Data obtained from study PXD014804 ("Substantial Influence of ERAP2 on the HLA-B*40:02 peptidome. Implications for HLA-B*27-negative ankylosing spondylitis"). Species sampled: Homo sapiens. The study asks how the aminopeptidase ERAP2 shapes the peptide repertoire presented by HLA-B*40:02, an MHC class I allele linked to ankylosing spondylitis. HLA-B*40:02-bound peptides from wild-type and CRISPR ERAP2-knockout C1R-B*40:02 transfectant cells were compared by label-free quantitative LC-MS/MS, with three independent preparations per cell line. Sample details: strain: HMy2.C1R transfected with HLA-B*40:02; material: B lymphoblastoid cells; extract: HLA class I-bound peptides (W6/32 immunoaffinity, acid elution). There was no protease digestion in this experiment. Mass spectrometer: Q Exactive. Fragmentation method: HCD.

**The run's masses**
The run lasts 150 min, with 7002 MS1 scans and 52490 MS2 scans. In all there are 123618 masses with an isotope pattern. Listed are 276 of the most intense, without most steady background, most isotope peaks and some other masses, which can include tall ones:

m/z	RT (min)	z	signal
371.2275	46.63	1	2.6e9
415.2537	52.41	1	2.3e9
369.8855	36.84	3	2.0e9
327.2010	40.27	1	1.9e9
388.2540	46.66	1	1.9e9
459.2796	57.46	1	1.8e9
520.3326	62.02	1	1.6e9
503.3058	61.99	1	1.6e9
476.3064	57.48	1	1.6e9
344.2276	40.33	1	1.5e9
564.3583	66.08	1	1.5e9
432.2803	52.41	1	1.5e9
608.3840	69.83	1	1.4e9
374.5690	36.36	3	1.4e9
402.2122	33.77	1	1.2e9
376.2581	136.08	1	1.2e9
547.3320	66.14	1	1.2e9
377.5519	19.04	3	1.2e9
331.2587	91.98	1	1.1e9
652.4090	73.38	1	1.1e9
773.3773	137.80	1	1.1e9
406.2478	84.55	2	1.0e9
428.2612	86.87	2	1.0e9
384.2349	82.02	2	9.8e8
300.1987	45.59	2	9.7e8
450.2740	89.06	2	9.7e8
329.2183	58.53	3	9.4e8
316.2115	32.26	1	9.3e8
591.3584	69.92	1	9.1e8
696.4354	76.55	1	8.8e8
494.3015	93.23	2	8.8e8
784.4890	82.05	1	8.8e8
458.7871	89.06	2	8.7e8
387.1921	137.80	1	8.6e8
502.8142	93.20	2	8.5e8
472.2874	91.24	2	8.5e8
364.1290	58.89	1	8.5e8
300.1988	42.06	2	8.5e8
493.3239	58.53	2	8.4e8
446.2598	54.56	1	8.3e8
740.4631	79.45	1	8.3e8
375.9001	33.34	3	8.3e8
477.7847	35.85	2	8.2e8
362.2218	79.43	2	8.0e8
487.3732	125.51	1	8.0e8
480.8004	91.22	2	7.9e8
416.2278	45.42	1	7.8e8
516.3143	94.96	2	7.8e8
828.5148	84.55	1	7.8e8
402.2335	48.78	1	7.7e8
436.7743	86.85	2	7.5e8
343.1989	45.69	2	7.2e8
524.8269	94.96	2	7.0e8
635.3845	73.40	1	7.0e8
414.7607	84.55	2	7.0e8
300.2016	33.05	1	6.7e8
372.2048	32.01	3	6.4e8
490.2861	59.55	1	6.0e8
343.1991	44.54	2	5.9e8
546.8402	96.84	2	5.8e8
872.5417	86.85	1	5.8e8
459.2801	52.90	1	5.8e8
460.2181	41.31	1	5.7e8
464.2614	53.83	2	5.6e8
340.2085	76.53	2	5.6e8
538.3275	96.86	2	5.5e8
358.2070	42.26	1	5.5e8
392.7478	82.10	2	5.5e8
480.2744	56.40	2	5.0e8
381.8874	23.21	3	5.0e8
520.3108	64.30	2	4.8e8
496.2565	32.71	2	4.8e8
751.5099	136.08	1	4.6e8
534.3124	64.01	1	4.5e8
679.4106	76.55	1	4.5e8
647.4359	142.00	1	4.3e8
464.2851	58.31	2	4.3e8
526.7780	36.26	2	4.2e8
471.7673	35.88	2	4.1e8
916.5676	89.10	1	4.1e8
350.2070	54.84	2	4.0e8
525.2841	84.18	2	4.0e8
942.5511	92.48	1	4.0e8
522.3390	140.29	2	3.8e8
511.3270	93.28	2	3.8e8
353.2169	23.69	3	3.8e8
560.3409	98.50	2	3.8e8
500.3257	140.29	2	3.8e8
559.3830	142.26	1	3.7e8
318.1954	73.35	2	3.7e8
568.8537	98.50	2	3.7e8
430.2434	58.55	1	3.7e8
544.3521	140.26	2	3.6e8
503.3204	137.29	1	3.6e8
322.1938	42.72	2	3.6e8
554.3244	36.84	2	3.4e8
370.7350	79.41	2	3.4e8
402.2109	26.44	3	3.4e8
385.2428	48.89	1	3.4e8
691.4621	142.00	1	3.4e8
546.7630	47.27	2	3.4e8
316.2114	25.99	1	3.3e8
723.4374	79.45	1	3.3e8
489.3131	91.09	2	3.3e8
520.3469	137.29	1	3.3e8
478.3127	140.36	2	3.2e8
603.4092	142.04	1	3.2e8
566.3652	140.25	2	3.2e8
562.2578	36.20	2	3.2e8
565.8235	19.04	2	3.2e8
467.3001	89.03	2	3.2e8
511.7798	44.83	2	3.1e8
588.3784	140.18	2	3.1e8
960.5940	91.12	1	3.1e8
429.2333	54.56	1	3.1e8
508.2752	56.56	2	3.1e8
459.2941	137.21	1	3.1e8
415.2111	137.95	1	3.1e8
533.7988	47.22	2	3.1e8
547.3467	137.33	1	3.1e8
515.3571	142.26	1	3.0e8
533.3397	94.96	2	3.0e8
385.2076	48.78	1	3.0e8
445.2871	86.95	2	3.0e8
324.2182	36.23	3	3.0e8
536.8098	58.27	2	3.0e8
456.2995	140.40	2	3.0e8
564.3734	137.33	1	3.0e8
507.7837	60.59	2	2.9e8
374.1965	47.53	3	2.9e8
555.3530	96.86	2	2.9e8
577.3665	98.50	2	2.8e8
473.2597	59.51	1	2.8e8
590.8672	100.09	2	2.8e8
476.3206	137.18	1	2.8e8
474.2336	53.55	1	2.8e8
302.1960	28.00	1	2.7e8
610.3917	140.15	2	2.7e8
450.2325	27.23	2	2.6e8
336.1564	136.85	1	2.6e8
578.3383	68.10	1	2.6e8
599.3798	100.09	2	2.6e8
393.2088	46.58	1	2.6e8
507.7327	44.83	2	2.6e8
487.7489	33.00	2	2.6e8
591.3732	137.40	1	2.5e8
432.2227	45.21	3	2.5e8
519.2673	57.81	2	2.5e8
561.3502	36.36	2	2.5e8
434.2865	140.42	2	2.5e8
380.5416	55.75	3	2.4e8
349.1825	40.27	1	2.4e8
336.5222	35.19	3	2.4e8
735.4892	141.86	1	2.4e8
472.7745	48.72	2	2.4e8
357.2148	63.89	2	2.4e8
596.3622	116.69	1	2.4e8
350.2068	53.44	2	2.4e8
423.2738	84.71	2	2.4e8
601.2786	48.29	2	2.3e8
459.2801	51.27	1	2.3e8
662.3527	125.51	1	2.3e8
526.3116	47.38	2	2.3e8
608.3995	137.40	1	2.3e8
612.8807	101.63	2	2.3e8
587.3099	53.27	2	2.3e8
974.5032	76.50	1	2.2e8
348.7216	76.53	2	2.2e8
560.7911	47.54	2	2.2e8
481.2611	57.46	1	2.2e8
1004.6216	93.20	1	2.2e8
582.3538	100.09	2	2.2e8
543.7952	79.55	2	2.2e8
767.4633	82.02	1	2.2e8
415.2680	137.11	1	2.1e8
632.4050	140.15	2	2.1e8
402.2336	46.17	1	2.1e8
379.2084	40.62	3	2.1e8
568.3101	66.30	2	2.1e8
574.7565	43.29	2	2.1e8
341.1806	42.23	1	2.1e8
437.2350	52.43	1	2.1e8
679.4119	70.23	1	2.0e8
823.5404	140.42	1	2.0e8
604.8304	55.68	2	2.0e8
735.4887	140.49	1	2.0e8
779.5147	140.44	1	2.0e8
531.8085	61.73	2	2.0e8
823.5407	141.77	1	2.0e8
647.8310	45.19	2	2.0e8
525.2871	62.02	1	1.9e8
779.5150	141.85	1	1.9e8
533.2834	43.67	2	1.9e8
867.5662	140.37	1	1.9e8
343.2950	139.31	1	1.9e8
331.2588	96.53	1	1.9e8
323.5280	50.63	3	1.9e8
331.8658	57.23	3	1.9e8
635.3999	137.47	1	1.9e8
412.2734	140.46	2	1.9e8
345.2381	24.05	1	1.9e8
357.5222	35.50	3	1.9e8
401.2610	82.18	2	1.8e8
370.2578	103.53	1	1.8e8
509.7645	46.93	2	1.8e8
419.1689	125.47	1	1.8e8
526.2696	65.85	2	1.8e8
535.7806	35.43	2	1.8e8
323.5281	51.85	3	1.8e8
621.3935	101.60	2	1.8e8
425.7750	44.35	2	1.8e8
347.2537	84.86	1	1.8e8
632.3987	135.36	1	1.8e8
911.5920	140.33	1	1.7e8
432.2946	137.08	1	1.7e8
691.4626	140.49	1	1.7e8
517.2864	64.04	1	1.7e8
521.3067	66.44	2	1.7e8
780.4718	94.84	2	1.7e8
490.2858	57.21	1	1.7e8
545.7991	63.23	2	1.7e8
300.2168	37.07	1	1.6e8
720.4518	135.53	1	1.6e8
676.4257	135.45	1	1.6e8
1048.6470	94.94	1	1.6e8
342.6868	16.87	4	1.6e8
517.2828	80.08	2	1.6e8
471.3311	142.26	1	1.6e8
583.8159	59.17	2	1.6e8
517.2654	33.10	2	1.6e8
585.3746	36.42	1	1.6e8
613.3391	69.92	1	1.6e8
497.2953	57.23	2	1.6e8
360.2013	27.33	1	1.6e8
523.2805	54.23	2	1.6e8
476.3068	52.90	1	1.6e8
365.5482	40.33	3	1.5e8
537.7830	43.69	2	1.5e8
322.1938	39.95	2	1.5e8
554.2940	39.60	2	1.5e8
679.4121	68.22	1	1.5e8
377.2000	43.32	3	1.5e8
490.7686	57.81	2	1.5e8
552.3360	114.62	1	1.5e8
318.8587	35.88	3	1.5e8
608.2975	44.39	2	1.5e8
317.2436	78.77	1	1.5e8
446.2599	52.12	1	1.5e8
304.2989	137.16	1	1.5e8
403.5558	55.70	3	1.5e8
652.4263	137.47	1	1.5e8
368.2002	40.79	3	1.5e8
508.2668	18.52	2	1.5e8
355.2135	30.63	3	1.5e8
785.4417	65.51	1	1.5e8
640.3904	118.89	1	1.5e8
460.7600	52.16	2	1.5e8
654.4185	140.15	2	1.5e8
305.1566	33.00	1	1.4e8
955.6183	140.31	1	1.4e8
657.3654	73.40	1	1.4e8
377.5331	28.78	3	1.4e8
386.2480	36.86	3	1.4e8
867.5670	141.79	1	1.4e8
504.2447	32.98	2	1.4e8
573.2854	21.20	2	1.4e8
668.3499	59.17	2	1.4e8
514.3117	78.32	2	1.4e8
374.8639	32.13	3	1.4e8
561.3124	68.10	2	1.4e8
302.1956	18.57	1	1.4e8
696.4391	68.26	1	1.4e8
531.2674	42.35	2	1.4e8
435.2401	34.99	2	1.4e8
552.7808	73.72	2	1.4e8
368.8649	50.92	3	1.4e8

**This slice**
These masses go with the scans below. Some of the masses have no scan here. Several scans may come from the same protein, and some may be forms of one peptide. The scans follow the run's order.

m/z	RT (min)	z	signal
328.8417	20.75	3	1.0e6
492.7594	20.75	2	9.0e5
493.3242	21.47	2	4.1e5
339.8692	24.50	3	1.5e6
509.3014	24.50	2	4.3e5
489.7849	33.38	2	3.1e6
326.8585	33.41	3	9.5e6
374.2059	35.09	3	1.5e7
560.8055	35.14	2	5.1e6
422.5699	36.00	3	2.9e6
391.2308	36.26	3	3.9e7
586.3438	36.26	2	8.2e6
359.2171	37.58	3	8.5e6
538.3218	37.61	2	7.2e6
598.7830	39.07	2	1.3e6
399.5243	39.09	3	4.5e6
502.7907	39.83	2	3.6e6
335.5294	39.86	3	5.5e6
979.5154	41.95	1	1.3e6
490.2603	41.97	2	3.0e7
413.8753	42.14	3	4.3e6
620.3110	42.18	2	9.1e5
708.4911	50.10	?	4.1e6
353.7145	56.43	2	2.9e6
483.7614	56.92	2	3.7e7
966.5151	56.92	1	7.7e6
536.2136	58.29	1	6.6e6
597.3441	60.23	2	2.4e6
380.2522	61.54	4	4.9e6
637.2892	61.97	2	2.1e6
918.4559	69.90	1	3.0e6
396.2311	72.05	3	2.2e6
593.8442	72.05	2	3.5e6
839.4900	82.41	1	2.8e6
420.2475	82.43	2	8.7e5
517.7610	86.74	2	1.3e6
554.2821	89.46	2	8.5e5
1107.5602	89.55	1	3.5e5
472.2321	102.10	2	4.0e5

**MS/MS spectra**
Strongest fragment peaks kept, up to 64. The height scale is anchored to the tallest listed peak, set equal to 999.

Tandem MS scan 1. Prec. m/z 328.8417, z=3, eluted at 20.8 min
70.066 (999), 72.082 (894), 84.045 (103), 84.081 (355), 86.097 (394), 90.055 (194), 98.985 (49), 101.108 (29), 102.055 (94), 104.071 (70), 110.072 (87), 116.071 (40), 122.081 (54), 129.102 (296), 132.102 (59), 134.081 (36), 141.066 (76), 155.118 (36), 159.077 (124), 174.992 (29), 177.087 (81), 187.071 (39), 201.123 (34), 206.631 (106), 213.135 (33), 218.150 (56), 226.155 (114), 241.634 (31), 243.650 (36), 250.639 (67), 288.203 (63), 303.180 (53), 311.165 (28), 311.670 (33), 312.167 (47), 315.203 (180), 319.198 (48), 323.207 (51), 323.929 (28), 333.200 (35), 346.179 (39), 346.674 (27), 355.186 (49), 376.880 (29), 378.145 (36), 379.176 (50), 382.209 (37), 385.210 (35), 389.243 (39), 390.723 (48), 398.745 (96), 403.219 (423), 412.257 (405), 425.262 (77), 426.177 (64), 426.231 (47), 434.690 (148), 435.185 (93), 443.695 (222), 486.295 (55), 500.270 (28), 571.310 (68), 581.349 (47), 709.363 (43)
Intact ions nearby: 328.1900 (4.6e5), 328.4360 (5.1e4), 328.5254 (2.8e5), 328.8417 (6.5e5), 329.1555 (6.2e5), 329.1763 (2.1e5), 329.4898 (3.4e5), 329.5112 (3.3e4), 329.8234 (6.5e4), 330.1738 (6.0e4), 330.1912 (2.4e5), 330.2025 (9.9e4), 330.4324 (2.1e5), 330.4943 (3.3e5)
Matches:
1. KEHINSVSA, probable
From: Cytoplasmic dynein 1 heavy chain 1 (DYNC1H1, Q14204)
Annotated peaks: imm. V (72.082), imm. E-H2O (84.045), imm. K-NH3 (84.081), imm. L/I (86.097), y(1) (90.055), a(1) (101.108), imm. E (102.055), imm. H (110.072), y(2)-H2O (159.077), y(2) (177.087), b(5)++ (311.670), b(6)-H2O++ (346.179), b(6)-NH3++ (346.674), b(6)++ (355.186), b(6) (709.363)

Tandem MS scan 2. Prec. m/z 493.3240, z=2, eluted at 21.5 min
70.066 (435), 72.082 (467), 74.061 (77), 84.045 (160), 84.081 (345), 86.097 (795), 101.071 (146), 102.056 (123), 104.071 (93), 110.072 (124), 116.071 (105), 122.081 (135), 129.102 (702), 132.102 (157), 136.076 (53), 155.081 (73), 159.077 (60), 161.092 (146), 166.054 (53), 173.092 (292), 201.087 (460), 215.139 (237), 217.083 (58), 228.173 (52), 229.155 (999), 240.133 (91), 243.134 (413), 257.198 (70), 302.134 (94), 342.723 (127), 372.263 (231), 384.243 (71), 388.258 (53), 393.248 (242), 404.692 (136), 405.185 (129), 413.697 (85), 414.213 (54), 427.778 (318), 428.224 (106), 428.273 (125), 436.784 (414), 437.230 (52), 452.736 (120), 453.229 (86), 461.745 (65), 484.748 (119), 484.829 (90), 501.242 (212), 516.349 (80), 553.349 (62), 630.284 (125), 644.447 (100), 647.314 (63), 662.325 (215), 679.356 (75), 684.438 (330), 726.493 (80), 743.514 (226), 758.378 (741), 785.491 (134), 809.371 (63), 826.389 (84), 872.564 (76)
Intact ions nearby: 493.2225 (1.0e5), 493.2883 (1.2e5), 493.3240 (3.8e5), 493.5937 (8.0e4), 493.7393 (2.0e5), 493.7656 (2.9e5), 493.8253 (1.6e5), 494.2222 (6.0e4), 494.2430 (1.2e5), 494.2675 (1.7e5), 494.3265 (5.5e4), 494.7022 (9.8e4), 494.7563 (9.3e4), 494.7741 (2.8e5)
Matches:
1. IEVKKKQL, probable
From: Prefoldin subunit 4 (PFDN4, Q9NQP4)
Annotated peaks: imm. V (72.082), imm. E-H2O (84.045), imm. K-NH3 (84.081), imm. L/I (86.097), imm. Q (101.071), imm. E (102.056), y(1) (132.102), a(2) (215.139), b(2) (243.134), y(6)++ (372.263), y(3) (388.258), b(7)++ (427.778), y(7)-NH3++ (428.273), y(7)++ (436.784), y(4) (516.349), y(5) (644.447), b(6) (726.493), y(6) (743.514), y(7) (872.564)

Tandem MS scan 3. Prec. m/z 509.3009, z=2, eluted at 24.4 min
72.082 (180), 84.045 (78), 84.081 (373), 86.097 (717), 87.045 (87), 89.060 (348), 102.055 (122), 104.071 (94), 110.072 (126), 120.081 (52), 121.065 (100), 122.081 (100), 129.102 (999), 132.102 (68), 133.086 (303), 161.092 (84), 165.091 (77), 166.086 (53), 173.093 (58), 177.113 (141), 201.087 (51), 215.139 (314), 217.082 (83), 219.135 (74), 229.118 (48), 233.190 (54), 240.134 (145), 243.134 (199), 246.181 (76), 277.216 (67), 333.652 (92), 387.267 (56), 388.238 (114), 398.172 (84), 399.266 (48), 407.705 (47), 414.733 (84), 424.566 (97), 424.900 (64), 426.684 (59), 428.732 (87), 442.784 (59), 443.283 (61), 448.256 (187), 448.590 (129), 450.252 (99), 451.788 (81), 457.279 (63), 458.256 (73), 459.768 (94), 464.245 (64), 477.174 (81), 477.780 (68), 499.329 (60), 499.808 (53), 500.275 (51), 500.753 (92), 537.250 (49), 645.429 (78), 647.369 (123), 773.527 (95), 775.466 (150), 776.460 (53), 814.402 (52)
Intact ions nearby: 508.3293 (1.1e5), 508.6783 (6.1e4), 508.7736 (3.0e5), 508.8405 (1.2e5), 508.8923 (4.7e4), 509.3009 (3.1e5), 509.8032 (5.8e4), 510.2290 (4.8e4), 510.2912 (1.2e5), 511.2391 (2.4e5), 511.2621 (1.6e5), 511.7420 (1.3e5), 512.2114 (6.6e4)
Matches:
1. LEKSVSQKV, confident
From: SNW domain-containing protein 1 (SNW1, Q13573)
Annotated peaks: imm. V (72.082), imm. E-H2O (84.045), imm. K-NH3 (84.081), imm. L/I (86.097), imm. E (102.055), a(2) (215.139), b(2) (243.134), y(2) (246.181), y(7)++ (388.238), b(4) (458.256), y(6) (647.369), y(7) (775.466)

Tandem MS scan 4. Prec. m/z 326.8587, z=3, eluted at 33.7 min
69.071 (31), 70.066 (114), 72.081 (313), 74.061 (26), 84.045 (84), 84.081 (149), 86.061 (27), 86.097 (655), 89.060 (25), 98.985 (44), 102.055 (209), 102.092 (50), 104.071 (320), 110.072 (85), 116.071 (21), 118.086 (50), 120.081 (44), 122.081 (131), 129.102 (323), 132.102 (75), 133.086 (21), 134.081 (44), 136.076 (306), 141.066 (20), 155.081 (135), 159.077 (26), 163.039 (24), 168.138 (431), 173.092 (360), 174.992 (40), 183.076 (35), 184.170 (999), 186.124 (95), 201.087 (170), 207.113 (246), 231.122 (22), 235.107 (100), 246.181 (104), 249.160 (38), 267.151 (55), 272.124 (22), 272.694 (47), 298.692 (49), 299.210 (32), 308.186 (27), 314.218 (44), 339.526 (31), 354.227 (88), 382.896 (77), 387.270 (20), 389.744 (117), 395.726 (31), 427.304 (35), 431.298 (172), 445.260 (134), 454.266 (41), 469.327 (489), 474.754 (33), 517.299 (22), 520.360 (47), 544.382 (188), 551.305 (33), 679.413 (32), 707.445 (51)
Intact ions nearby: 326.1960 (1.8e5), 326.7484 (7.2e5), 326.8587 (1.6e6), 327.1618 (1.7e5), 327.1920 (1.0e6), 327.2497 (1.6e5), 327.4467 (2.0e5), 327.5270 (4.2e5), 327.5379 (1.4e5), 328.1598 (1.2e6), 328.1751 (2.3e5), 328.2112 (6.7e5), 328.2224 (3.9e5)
Matches:
1. AEAYLGKKV, confident
From: Endoplasmic reticulum chaperone BiP (HSPA5, P11021)
Annotated peaks: imm. V (72.081), imm. E-H2O (84.045), imm. K-NH3 (84.081), imm. L/I (86.097), imm. E (102.055), y(1) (118.086), imm. Y (136.076), a(2) (173.092), b(2)-H2O (183.076), b(2) (201.087), y(2) (246.181), b(3) (272.124), y(5)++ (272.694), LGK internal (299.210), GKK internal (314.218), y(6)++ (354.227), y(7)++ (389.744), LGKK internal (427.304), y(4) (431.298), y(8)-H2O++ (445.260), y(8)++ (454.266), y(5) (544.382), y(6) (707.445)

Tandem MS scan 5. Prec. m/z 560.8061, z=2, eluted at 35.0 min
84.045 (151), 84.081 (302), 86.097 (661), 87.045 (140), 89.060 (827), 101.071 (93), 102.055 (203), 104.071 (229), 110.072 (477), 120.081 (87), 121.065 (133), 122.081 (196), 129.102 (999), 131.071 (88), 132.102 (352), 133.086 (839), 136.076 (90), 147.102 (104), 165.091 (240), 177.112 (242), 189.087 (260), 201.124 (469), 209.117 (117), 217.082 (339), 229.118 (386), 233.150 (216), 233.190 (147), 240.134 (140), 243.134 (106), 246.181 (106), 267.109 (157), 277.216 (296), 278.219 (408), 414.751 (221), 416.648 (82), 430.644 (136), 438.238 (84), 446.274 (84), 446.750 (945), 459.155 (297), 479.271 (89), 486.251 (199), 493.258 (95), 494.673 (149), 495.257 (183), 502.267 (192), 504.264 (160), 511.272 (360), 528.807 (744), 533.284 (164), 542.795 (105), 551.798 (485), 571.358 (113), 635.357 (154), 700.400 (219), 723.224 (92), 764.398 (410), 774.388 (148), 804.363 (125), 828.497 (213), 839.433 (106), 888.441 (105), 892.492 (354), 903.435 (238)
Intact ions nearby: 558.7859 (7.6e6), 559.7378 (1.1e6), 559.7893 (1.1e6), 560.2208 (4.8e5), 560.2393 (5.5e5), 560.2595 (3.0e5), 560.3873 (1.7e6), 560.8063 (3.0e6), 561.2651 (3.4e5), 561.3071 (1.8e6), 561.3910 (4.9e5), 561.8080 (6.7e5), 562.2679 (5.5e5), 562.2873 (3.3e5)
Matches:
1. VEKEM[Oxidation]RVTL, confident
From: Cytoplasmic dynein 1 heavy chain 1 (DYNC1H1, Q14204)
Annotated peaks: imm. E-H2O (84.045), imm. K-NH3 (84.081), imm. L/I (86.097), imm. E (102.055), y(1) (132.102), a(2) (201.124), b(2) (229.118), y(2) (233.150), y(7)-CH4SO++ (414.751), y(7)-NH3++ (438.238), y(7)++ (446.750), y(8)-CH4SO++ (479.271), b(4) (486.251), b(8)++ (495.257), y(8)-H2O++ (502.267), y(8)++ (511.272), prec-CH4SO++ (528.807), prec-H2O++ (551.798), y(5)-CH4SO (571.358), y(5) (635.357), y(6)-CH4SO (700.400), y(6) (764.398), y(7)-CH4SO (828.497), y(7) (892.492)

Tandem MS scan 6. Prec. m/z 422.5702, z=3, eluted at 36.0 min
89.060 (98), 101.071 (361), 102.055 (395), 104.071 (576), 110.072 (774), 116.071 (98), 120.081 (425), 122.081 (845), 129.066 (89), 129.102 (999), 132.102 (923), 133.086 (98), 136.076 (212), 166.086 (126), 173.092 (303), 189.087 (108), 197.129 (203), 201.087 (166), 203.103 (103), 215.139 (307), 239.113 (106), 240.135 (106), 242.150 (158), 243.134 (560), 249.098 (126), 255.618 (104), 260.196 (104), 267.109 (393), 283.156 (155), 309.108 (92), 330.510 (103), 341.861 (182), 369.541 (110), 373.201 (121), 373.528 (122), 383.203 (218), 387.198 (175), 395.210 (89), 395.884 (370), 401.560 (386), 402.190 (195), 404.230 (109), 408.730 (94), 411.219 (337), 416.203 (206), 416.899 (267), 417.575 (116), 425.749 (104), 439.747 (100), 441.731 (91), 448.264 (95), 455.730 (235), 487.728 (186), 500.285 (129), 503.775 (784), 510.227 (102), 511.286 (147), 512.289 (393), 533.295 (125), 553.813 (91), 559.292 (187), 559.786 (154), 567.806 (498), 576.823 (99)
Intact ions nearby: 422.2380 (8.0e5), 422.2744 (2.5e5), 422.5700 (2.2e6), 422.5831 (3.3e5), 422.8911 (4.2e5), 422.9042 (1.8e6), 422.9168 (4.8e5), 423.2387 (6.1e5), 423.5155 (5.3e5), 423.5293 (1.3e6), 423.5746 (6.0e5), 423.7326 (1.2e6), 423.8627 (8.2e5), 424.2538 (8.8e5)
Matches:
1. HEKDVRIQQL, confident
From: Retinitis pigmentosa 9 protein (RP9, Q8TA86)
Annotated peaks: imm. Q (101.071), imm. E (102.055), imm. H (110.072), y(1) (132.102), a(2) (239.113), y(2)-H2O (242.150), y(2)-NH3 (243.134), b(2)-H2O (249.098), b(4)++ (255.618), b(2) (267.109), b(6)++ (383.203), b(3) (395.210), prec-NH3+++ (416.899), b(7)++ (439.747), b(8)++ (503.775), b(4) (510.227), b(9)-NH3++ (559.292), b(9)++ (567.806)

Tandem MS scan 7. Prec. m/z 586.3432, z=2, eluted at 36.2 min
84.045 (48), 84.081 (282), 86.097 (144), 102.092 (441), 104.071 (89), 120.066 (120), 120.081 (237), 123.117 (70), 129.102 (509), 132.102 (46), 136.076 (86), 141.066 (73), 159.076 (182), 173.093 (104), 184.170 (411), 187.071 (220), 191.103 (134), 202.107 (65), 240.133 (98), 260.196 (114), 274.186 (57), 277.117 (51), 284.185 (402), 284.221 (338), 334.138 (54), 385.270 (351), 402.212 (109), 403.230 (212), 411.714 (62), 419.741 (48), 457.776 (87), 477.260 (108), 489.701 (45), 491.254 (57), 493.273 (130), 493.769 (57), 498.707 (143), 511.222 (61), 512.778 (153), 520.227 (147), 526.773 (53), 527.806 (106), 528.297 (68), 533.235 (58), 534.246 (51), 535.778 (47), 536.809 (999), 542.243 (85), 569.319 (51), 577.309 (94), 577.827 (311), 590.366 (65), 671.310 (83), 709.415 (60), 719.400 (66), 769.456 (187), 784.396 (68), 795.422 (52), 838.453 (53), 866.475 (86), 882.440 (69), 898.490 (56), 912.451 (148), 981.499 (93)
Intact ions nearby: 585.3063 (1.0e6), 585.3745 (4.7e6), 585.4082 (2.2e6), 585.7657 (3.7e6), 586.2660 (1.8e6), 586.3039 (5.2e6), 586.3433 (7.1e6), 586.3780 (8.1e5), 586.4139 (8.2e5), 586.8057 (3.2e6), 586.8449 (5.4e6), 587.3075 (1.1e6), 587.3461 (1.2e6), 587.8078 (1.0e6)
Matches:
1. KERLLEERV, probable
From: Armadillo repeat-containing protein 8 (ARMC8, Q8IUR7)
Annotated peaks: imm. E-H2O (84.045), imm. K-NH3 (84.081), imm. L/I (86.097), b(2)-H2O (240.133), y(2) (274.186), y(3) (403.230), y(7)++ (457.776), b(8)++ (527.806), prec-NH3++ (577.827), b(6) (769.456), b(7) (898.490)

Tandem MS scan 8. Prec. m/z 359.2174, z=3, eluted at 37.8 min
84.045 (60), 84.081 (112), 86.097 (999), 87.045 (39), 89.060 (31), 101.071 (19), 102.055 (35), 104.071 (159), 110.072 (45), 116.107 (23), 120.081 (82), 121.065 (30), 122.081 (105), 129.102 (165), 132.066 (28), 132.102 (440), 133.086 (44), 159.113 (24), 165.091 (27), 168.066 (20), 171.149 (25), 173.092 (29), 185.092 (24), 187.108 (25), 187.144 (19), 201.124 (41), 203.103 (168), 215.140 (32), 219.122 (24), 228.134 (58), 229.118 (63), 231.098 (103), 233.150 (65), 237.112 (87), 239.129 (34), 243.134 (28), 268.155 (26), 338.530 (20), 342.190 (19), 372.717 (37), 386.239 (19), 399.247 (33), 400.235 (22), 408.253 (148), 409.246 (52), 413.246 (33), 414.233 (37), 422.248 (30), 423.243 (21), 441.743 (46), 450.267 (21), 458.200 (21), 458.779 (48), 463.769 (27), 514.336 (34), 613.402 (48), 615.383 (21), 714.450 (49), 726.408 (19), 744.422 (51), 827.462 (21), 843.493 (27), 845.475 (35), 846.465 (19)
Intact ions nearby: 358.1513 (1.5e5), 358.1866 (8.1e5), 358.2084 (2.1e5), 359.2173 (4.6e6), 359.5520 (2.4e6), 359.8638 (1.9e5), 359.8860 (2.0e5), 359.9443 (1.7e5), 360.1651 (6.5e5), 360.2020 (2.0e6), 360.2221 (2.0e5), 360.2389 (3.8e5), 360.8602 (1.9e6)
Matches:
1. TEKKASVVTL, probable
From: Cytoplasmic dynein 1 heavy chain 1 (DYNC1H1, Q14204)
Annotated peaks: imm. E-H2O (84.045), imm. K-NH3 (84.081), imm. L/I (86.097), imm. E (102.055), y(1) (132.102), SV-CO internal (159.113), SV internal (187.108), VT internal (201.124), a(2) (203.103), y(2)-H2O (215.140), b(2) (231.098), y(2) (233.150), b(7)++ (372.717), EKK internal (386.239), b(8)-H2O++ (413.246), b(8)++ (422.248), b(9)-H2O++ (463.769), b(7)-H2O (726.408), b(7) (744.422), b(8) (843.493)

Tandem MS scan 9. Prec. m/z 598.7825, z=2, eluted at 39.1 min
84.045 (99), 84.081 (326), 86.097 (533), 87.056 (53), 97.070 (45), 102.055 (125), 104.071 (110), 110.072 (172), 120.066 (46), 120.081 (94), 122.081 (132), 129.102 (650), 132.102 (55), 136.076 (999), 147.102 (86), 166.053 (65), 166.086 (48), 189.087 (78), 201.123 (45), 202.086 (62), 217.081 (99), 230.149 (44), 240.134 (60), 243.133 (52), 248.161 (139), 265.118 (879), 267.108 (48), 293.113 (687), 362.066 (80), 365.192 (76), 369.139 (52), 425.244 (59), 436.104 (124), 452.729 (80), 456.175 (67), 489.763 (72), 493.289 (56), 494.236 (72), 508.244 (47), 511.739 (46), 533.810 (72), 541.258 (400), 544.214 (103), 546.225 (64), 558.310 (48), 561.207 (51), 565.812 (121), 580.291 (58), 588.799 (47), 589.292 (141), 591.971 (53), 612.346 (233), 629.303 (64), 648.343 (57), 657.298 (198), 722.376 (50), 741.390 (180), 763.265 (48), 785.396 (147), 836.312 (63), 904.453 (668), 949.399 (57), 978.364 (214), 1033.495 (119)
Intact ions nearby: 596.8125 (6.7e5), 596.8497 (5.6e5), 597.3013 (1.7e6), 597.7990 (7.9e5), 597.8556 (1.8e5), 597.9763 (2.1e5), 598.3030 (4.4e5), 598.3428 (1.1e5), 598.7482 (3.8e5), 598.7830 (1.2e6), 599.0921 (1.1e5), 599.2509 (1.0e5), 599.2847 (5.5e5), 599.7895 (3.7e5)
Matches:
1. YEYEGGHIKT, confident
From: M-phase inducer phosphatase 2 (CDC25B, P30305)
Annotated peaks: imm. E-H2O (84.045), imm. K-NH3 (84.081), imm. L/I (86.097), y(1)-H2O (102.055), imm. H (110.072), y(1) (120.066), imm. Y (136.076), y(2)-H2O (230.149), y(2) (248.161), a(2) (265.118), b(2) (293.113), GGHI internal (365.192), y(8)++ (452.729), b(3) (456.175), y(9)-H2O++ (508.244), y(6) (612.346), y(7) (741.390), y(8) (904.453), b(8) (949.399), y(9) (1033.495)

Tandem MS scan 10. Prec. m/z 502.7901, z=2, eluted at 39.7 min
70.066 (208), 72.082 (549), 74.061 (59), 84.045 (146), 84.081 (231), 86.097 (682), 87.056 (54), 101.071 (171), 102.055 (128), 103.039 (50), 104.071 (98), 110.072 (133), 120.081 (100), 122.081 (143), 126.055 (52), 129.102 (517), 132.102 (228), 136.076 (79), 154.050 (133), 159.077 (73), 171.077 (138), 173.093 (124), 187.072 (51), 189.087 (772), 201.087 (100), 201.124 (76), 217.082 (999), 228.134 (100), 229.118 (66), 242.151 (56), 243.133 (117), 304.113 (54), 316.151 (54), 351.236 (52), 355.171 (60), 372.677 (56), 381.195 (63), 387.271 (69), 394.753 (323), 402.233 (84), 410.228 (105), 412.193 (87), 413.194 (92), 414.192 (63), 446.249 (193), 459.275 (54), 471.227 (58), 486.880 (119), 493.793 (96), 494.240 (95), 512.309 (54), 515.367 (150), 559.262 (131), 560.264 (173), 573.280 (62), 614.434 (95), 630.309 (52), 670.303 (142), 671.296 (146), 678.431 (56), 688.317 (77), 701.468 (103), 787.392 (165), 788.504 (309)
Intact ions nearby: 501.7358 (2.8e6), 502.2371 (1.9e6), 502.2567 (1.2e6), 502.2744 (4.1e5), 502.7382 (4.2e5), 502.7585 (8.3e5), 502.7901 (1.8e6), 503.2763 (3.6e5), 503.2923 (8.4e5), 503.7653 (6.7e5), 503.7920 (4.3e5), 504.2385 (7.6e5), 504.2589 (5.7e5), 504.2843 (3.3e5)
Matches:
1. SESSVKVRL, confident
From: Armadillo repeat-containing protein 8 (ARMC8, Q8IUR7)
Annotated peaks: imm. V (72.082), imm. E-H2O (84.045), imm. K-NH3 (84.081), imm. L/I (86.097), imm. E (102.055), y(1) (132.102), a(2) (189.087), b(2) (217.082), b(3) (304.113), y(6)++ (351.236), y(3) (387.271), y(7)++ (394.753), SSVK internal (402.233), y(8)++ (459.275), y(4) (515.367), y(5) (614.434), y(6) (701.468), y(7) (788.504)
Further peaks fit a co-eluting peptide: SEVQFGHAGA [z=2] - b(3) (316.151), y(4) (355.171), y(5) (412.193), y(6) (559.262)

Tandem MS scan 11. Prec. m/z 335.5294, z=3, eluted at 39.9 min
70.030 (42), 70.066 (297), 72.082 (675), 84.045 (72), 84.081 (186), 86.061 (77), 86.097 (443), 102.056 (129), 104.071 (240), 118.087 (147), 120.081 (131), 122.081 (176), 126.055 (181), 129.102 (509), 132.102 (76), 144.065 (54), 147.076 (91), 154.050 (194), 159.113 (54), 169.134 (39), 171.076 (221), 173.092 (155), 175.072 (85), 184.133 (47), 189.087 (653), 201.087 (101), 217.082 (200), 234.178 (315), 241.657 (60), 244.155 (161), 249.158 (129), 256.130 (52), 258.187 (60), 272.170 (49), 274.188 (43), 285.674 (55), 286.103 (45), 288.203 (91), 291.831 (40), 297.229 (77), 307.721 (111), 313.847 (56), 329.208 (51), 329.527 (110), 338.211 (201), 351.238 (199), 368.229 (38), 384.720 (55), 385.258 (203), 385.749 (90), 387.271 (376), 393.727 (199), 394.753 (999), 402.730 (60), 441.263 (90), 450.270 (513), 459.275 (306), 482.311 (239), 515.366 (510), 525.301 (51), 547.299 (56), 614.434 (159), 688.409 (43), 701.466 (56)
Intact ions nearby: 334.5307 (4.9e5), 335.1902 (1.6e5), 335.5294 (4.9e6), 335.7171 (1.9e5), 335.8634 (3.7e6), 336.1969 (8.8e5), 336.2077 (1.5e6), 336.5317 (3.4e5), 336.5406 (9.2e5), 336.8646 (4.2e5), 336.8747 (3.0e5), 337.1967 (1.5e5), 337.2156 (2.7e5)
The same neutral mass as scan 10, in a different charge state and at about the same time. The peaks in common include that scan's y(1), y(3), y(4), y(5), y(6), y(6)++, y(7)++ and y(8)++.
Matches:
1. SESSVKVRL, confident
From: Armadillo repeat-containing protein 8 (ARMC8, Q8IUR7)
Annotated peaks: imm. V (72.082), imm. E-H2O (84.045), imm. K-NH3 (84.081), imm. L/I (86.097), imm. E (102.056), y(1) (132.102), SS-CO internal (147.076), SS internal (175.072), a(2) (189.087), b(2) (217.082), y(4)++ (258.187), b(3)-H2O (286.103), y(2) (288.203), y(5)++ (307.721), prec-H2O+++ (329.527), y(6)++ (351.238), y(7)-H2O++ (385.749), y(3) (387.271), y(7)++ (394.753), y(8)-H2O++ (450.270), y(8)++ (459.275), y(4) (515.366), y(5) (614.434), y(6) (701.466)

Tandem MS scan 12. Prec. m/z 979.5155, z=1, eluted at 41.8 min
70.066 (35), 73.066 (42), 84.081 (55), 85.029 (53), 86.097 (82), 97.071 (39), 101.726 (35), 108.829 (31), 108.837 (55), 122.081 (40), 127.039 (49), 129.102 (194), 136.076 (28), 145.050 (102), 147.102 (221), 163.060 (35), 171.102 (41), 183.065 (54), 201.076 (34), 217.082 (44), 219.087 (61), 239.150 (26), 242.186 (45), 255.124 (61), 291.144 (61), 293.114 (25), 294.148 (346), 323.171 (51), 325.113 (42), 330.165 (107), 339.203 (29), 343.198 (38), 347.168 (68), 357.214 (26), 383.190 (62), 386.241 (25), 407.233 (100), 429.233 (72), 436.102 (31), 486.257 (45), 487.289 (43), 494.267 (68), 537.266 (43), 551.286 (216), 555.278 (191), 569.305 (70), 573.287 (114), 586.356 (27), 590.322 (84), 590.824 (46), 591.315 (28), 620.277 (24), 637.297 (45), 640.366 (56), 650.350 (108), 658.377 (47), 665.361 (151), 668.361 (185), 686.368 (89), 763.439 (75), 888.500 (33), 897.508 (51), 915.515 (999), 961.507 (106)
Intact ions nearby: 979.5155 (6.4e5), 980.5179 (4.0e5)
Matches:
1. SEIVGSIKM[Oxidation], confident
From: AP-1 complex subunit mu-1 (AP1M1, Q9BXS5)
Annotated peaks: imm. K-NH3 (84.081), imm. L/I (86.097), b(2) (217.082), y(2) (294.148), b(3) (330.165), IVGS internal (357.214), GSIK internal (386.241), y(3) (407.233), b(4) (429.233), b(5) (486.257), y(5)-CH4SO (487.289), y(4) (494.267), y(5) (551.286), b(6)-H2O (555.278), b(6) (573.287), y(6)-CH4SO (586.356), y(6) (650.350), a(7) (658.377), b(7)-H2O (668.361), b(7) (686.368), y(7) (763.439), prec-CH4SO (915.515), prec-H2O (961.507)

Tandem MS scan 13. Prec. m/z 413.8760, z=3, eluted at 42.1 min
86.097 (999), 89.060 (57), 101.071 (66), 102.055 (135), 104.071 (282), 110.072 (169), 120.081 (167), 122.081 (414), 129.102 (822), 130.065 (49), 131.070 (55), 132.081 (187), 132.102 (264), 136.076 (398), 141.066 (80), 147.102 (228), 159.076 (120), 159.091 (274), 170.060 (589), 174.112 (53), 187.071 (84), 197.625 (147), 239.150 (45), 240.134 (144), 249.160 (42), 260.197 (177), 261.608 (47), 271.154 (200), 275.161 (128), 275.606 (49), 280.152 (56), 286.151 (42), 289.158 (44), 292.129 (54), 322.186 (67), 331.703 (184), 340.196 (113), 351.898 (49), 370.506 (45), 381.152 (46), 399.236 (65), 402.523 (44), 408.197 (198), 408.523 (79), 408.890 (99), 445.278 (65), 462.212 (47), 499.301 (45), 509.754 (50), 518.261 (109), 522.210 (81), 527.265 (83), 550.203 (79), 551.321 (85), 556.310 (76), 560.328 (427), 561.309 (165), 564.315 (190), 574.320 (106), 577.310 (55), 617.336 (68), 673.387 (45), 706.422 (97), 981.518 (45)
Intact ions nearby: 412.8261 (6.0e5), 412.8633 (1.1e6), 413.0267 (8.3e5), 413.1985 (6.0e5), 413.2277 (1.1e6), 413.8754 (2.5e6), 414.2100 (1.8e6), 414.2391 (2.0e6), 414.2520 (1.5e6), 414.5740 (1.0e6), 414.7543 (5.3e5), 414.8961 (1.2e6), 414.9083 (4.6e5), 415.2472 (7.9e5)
Matches:
1. WENHVEGQKL, confident
From: Cytoplasmic dynein 1 heavy chain 1 (DYNC1H1, Q14204)
Annotated peaks: imm. L/I (86.097), imm. Q (101.071), imm. E (102.055), imm. H (110.072), y(1) (132.102), imm. W (159.091), y(2) (260.197), b(4)-NH3++ (275.606), ENH internal (381.152), prec-NH3+++ (408.197), y(4) (445.278), y(9)-H2O++ (518.261), y(9)++ (527.265), b(4)-NH3 (550.203), y(5)-H2O (556.310), y(5) (574.320), y(6) (673.387)

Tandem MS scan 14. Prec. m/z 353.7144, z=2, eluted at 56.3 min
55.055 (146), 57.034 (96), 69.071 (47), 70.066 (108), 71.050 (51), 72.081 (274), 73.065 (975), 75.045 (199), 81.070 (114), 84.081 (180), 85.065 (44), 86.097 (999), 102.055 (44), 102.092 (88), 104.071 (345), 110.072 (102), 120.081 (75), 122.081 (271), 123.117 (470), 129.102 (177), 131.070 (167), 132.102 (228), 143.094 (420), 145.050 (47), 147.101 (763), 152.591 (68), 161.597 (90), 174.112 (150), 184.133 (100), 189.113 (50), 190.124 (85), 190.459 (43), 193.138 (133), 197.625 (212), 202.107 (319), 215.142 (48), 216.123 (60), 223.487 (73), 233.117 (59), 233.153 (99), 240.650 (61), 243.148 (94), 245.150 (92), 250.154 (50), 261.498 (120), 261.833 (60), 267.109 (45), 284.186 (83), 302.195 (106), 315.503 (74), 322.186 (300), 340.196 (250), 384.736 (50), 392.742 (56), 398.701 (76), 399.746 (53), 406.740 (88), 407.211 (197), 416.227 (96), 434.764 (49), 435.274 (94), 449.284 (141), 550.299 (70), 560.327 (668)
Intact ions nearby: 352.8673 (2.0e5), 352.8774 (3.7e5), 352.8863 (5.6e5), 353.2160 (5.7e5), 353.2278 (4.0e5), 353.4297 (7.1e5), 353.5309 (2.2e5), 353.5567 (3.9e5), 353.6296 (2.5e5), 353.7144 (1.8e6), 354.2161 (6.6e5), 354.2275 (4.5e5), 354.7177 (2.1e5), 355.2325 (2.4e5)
Matches: unidentified

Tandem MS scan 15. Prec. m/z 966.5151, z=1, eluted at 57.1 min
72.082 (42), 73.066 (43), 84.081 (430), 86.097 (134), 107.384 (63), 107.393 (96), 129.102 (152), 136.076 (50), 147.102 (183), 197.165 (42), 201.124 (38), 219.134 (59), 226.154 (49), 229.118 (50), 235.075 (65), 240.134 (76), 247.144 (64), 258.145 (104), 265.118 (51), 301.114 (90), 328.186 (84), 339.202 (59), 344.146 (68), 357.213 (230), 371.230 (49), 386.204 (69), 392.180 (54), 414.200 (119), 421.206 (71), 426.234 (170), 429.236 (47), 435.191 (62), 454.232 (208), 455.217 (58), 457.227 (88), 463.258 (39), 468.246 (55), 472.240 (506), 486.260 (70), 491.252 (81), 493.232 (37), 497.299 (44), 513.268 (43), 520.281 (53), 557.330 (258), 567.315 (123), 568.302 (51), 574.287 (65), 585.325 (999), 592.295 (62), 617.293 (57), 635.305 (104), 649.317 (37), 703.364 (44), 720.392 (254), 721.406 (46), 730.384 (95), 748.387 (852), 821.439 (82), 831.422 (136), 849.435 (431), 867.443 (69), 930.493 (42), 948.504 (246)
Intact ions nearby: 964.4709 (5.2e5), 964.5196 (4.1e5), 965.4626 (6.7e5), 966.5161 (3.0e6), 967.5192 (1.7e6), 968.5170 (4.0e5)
Matches:
1. KEVDIYTV, confident
From: Protein arginine N-methyltransferase 1 (PRMT1, Q99873) (or a close relative)
Annotated peaks: imm. V (72.082), imm. K-NH3 (84.081), imm. L/I (86.097), imm. Y (136.076), y(2)-H2O (201.124), y(2) (219.134), EV internal (229.118), b(2) (258.145), YT internal (265.118), VDI internal (328.186), EVD internal (344.146), b(3) (357.213), DIY internal (392.180), b(4)-H2O (454.232), b(4)-NH3 (455.217), EVDI internal (457.227), b(4) (472.240), VDIY internal (491.252), DIYT internal (493.232), a(5) (557.330), b(5)-H2O (567.315), b(5)-NH3 (568.302), b(5) (585.325), y(5)-H2O (592.295), a(6) (720.392), b(6) (748.387), a(7) (821.439), b(7)-H2O (831.422), b(7) (849.435), prec-H2O (948.504)

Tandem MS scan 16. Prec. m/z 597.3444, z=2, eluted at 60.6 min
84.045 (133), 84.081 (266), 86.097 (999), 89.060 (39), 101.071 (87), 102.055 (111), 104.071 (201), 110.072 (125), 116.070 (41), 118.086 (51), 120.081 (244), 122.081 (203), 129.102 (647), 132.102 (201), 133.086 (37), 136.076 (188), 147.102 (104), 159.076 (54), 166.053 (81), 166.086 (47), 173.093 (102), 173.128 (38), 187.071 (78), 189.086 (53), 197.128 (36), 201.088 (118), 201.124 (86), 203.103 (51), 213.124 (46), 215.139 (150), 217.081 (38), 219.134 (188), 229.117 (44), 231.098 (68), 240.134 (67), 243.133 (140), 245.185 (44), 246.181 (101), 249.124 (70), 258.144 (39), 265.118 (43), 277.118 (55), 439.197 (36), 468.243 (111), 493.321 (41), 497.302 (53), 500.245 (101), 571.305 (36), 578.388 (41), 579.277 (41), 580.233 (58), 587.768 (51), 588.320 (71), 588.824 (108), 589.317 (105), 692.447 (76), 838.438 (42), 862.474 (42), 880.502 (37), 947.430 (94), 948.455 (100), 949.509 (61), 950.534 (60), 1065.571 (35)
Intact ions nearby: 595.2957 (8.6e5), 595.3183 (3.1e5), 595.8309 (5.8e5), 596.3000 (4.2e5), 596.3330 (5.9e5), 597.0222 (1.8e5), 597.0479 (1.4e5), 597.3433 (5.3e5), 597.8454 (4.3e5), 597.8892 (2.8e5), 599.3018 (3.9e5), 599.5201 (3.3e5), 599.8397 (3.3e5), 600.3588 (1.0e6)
Matches:
1. AELKEKYISL, likely
From: GRIP and coiled-coil domain-containing protein 1 (GCC1, Q96CN9), if the peptide is right
Annotated peaks: imm. E-H2O (84.045), imm. K-NH3 (84.081), imm. L/I (86.097), imm. E (102.055), y(1) (132.102), imm. Y (136.076), a(2) (173.093), b(2) (201.088), y(2)-H2O (201.124), y(2) (219.134), y(8)++ (497.302), b(5) (571.305), prec-NH3++ (588.824), b(7) (862.474), y(7) (880.502)

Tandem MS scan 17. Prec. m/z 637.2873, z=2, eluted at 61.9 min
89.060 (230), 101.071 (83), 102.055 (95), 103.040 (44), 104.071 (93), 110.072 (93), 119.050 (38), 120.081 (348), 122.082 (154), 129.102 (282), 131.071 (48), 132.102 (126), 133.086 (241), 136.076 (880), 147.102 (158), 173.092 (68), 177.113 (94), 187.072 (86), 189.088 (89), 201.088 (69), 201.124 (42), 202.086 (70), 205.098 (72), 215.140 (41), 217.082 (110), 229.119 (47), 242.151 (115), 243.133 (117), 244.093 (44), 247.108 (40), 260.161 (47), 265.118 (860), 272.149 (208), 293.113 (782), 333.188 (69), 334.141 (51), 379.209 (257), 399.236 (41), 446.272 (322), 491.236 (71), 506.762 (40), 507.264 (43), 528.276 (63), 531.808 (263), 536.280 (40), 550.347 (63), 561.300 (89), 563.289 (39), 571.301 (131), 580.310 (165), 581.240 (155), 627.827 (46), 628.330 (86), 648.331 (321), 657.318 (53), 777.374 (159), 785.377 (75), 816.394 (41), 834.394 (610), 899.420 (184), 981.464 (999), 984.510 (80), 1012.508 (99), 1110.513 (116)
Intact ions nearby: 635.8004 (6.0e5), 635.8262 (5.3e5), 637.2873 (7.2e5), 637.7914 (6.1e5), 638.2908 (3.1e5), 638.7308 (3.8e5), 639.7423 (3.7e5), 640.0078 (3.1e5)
Matches:
1. YEFGESDLRSA, confident
From: Cytoplasmic dynein 1 heavy chain 1 (DYNC1H1, Q14204)
Annotated peaks: imm. E (102.055), imm. F (120.081), imm. Y (136.076), GE internal (187.072), ES-CO internal (189.088), DL-CO internal (201.124), FG internal (205.098), ES internal (217.082), DL internal (229.119), a(2) (265.118), y(5)-H2O++ (272.149), b(2) (293.113), y(3) (333.188), EFG internal (334.141), y(4) (446.272), y(9)++ (491.236), y(5) (561.300), y(6) (648.331), y(7) (777.374), y(8) (834.394), y(9) (981.464), y(10) (1110.513)

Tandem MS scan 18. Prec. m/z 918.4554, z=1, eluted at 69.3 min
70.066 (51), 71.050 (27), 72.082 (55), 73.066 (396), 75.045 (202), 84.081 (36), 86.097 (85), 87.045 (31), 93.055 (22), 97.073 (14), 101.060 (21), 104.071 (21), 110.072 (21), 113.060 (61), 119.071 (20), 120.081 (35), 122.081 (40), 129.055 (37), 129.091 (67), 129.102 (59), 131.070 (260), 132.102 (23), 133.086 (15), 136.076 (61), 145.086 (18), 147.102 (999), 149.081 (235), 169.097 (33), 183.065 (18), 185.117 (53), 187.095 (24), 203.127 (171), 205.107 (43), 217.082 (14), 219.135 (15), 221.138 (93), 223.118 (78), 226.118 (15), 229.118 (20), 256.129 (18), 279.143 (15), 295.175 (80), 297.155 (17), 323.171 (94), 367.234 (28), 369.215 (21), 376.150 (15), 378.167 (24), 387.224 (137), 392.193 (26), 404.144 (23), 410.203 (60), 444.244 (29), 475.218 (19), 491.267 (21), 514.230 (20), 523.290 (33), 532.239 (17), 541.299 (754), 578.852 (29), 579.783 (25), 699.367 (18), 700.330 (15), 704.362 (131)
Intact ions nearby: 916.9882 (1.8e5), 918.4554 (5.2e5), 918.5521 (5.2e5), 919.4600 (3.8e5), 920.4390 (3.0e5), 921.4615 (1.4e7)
Matches:
1. VDYPGPASL, confident
From: Cytoplasmic dynein 1 heavy chain 1 (DYNC1H1, Q14204)
Annotated peaks: imm. P (70.066), imm. V (72.082), imm. L/I (86.097), y(1) (132.102), imm. Y (136.076), y(2) (219.135), GPA internal (226.118), PAS internal (256.129), PGPA internal (323.171), y(4)-H2O (369.215), DYP internal (376.150), b(3) (378.167), y(4) (387.224), PGPAS internal (410.203), y(5) (444.244), b(4) (475.218), b(5)-H2O (514.230), y(6)-H2O (523.290), b(5) (532.239), y(6) (541.299), b(7) (700.330), y(7) (704.362)

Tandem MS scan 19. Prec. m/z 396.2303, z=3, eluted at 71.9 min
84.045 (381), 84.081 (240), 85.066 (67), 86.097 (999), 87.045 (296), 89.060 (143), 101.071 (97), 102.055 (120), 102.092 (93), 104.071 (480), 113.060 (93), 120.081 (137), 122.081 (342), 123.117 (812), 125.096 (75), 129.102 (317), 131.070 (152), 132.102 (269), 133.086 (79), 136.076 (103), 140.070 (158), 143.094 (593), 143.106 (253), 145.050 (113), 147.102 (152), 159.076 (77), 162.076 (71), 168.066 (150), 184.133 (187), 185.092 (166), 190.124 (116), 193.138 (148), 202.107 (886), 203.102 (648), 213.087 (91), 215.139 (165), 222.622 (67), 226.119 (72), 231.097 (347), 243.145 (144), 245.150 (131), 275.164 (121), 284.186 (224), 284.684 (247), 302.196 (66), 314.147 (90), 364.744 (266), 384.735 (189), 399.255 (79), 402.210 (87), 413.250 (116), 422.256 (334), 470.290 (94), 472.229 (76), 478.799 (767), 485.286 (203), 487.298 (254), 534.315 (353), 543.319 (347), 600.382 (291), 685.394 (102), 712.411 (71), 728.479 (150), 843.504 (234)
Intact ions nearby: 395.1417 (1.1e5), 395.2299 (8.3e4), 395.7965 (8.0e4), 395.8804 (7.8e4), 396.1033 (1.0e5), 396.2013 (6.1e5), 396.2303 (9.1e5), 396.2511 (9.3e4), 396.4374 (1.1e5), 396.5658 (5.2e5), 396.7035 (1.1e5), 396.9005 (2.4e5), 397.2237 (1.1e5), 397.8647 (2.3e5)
Matches:
1. TELDKIRQAL, confident
From: Cytoplasmic dynein 1 heavy chain 1 (DYNC1H1, Q14204)
Annotated peaks: imm. E-H2O (84.045), imm. K-NH3 (84.081), imm. L/I (86.097), imm. Q (101.071), imm. E (102.055), y(1) (132.102), a(2) (203.102), b(2)-H2O (213.087), b(2) (231.097), y(6)++ (364.744), y(7)-H2O++ (413.250), y(7)++ (422.256), y(8)++ (478.799), y(4) (487.298), y(9)-H2O++ (534.315), y(9)++ (543.319), y(5) (600.382), y(6) (728.479), y(7) (843.504)

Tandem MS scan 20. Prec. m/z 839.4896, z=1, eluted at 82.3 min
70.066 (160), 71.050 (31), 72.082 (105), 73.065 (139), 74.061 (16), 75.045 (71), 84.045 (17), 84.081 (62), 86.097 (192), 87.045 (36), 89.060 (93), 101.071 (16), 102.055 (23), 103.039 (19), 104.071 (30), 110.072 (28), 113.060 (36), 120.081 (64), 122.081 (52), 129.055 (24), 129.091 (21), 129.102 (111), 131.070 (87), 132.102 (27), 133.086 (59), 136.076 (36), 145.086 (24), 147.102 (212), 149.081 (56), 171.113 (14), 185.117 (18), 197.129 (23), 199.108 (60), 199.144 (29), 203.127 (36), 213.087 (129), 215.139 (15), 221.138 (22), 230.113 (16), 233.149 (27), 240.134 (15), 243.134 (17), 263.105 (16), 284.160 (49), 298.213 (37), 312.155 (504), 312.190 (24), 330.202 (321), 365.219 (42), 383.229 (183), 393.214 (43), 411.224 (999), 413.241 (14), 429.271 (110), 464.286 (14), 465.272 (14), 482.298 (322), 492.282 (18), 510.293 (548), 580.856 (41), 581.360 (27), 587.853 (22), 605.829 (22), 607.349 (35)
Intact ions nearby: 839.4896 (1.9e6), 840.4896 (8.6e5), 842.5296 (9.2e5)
Matches:
1. PDVVVPTL, probable
From: Cytoplasmic dynein 1 heavy chain 1 (DYNC1H1, Q14204)
Annotated peaks: imm. P (70.066), imm. V (72.082), imm. T (74.061), imm. L/I (86.097), y(1) (132.102), PT-CO internal (171.113), VP internal (197.129), PT internal (199.108), VV internal (199.144), b(2) (213.087), y(2)-H2O (215.139), y(2) (233.149), a(3) (284.160), VVV internal (298.213), b(3) (312.155), y(3)-H2O (312.190), y(3) (330.202), a(4) (383.229), b(4)-H2O (393.214), b(4) (411.224), DVVV internal (413.241), y(4) (429.271), a(5) (482.298), b(5)-H2O (492.282), b(5) (510.293), b(6) (607.349)

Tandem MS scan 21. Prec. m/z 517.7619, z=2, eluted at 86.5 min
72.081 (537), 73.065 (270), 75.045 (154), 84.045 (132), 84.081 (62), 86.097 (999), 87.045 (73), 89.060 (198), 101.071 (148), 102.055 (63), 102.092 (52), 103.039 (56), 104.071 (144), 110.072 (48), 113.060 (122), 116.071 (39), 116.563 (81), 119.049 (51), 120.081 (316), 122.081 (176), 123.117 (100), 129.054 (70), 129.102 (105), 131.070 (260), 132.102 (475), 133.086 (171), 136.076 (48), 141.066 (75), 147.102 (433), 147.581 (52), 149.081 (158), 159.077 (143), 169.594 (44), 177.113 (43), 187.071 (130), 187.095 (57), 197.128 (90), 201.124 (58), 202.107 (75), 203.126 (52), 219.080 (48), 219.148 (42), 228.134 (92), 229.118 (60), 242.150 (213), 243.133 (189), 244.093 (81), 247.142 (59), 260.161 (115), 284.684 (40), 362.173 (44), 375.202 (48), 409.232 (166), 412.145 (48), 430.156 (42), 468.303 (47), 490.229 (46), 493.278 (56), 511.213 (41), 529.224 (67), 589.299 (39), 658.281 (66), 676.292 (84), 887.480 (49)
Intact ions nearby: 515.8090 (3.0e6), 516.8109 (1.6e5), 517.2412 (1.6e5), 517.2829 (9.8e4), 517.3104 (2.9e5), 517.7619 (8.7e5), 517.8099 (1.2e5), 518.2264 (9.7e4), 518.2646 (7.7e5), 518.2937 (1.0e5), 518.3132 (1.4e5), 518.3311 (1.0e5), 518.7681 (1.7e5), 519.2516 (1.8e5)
Matches:
1. GEGADVFVQI, confident
From: Transmembrane and coiled-coil domain-containing protein 4 (TMCO4, Q5TGY1)
Annotated peaks: imm. V (72.081), imm. E-H2O (84.045), imm. L/I (86.097), imm. Q (101.071), imm. E (102.055), imm. F (120.081), y(1) (132.102), a(2) (159.077), b(2) (187.071), VF-CO internal (219.148), VQ internal (228.134), y(2)-H2O (242.150), y(2)-NH3 (243.133), b(3) (244.093), VF internal (247.142), y(2) (260.161), DVF internal (362.173), FVQ internal (375.202), b(5)-H2O (412.145), b(5) (430.156), b(6)-H2O (511.213), b(6) (529.224), b(7)-H2O (658.281), b(7) (676.292)

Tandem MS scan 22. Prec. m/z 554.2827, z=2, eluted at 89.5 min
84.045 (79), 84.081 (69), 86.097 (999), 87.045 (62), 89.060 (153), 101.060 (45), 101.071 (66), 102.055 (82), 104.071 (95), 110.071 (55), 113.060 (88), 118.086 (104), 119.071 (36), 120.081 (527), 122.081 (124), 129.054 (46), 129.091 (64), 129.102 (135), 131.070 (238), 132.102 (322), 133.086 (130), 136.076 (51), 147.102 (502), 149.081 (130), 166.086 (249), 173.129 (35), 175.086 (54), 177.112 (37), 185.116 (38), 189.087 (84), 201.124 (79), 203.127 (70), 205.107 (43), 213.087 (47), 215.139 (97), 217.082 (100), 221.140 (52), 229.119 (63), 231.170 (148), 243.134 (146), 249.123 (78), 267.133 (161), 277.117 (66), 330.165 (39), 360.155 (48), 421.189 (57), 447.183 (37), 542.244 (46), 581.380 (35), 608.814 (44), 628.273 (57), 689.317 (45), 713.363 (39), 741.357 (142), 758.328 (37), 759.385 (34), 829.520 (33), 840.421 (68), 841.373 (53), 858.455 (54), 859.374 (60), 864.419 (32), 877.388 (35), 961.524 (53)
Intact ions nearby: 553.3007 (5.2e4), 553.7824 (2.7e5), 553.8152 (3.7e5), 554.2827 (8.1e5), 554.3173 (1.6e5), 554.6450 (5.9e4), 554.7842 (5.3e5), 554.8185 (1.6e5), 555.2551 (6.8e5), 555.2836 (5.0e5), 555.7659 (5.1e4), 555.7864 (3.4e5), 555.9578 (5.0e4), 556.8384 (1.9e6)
Matches:
1. LESPDFSTVL, confident
From: Peroxisomal biogenesis factor 3 (PEX3, P56589)
Annotated peaks: imm. E-H2O (84.045), imm. L/I (86.097), imm. E (102.055), imm. F (120.081), y(1) (132.102), a(2) (215.139), y(2) (231.170), b(2) (243.134), b(3) (330.165), PDF internal (360.155), b(5) (542.244), b(6) (689.317), b(7)-H2O (758.328), b(8)-H2O (859.374), b(8) (877.388)

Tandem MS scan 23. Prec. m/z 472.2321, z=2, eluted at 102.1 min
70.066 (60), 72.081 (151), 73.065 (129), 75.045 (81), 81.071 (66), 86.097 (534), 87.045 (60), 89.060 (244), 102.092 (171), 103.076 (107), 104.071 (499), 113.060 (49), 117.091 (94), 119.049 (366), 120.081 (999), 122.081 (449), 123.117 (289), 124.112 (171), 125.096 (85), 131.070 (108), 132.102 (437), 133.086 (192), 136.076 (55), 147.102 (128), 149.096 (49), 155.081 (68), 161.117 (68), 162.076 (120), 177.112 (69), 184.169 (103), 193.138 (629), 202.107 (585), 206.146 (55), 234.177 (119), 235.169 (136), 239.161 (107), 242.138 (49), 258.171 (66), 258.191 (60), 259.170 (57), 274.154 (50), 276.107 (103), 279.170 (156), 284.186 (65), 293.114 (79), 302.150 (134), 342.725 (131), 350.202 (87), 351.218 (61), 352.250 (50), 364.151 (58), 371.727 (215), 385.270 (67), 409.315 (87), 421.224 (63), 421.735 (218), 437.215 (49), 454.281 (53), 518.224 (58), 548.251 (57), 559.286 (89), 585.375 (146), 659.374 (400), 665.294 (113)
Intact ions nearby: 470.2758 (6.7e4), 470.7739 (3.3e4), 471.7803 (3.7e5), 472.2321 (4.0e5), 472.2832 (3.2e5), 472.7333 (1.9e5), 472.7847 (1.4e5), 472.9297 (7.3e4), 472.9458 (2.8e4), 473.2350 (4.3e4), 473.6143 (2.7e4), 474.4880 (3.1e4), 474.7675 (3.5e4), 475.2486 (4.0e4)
Matches:
1. YEAPGFFL, probable
From: 5'(3')-deoxyribonucleotidase, cytosolic type (NT5C, Q8TCD5)
Annotated peaks: imm. P (70.066), imm. L/I (86.097), imm. F (120.081), y(1) (132.102), imm. Y (136.076), y(2) (279.170), b(2) (293.114), PGF internal (302.150), b(3) (364.151), b(5) (518.224), b(6) (665.294)

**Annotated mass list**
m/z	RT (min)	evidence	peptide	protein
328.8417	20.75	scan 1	KEHINSVSA	DYNC1H1
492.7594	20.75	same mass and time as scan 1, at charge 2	KEHINSVSA	DYNC1H1
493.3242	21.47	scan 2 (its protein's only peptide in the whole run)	IEVKKKQL	PFDN4 (rests on one peptide)
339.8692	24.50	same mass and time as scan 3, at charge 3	LEKSVSQKV	SNW1
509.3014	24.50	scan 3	LEKSVSQKV	SNW1
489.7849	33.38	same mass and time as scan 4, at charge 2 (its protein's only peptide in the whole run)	AEAYLGKKV	HSPA5 (rests on one peptide)
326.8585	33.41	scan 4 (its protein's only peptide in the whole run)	AEAYLGKKV	HSPA5 (rests on one peptide)
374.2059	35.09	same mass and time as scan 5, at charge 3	VEKEM[Oxidation]RVTL	DYNC1H1
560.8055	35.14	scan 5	VEKEM[Oxidation]RVTL	DYNC1H1
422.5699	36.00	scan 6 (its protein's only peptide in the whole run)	HEKDVRIQQL	RP9 (rests on one peptide)
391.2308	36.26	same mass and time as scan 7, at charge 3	KERLLEERV	ARMC8
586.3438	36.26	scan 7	KERLLEERV	ARMC8
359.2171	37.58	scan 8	TEKKASVVTL	DYNC1H1
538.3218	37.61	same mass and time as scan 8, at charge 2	TEKKASVVTL	DYNC1H1
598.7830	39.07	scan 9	YEYEGGHIKT	CDC25B
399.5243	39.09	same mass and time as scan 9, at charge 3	YEYEGGHIKT	CDC25B
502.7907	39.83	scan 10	SESSVKVRL	ARMC8
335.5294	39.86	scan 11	SESSVKVRL	ARMC8
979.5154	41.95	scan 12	SEIVGSIKM[Oxidation]	AP1M1
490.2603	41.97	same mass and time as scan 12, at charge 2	SEIVGSIKM[Oxidation]	AP1M1
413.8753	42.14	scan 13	WENHVEGQKL	DYNC1H1
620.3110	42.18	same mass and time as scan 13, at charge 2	WENHVEGQKL	DYNC1H1
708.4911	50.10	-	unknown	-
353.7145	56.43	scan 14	unknown	-
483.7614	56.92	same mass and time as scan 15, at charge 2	KEVDIYTV	PRMT1 (or a close relative)
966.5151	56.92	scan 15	KEVDIYTV	PRMT1 (or a close relative)
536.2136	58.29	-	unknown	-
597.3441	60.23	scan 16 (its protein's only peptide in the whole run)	AELKEKYISL (uncertain)	GCC1, if the peptide is right (rests on one peptide)
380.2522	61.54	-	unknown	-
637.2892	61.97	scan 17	YEFGESDLRSA	DYNC1H1
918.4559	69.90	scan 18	VDYPGPASL	DYNC1H1
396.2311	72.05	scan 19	TELDKIRQAL	DYNC1H1
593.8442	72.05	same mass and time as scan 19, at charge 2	TELDKIRQAL	DYNC1H1
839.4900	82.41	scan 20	PDVVVPTL	DYNC1H1
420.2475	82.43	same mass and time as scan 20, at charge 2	PDVVVPTL	DYNC1H1
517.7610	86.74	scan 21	GEGADVFVQI	TMCO4
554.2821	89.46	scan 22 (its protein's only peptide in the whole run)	LESPDFSTVL	PEX3 (rests on one peptide)
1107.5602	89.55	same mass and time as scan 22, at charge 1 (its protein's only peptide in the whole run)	LESPDFSTVL	PEX3 (rests on one peptide)
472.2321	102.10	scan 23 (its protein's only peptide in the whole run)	YEAPGFFL	NT5C (rests on one peptide)

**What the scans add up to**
- Scans 1, 5, 8, 13, 17, 18, 19 and 20: 8 peptides of Cytoplasmic dynein 1 heavy chain 1 (DYNC1H1, Q14204). These scans cover residues 348-357, 673-682, 1498-1506, 1705-1713, 2565-2572, 2736-2744, 4205-4215 and 4598-4607 of its 4646 residues.
- Scans 7, 10 and 11: 2 peptides of Armadillo repeat-containing protein 8 (ARMC8, Q8IUR7). These scans cover residues 290-298 and 394-402 of its 673 residues.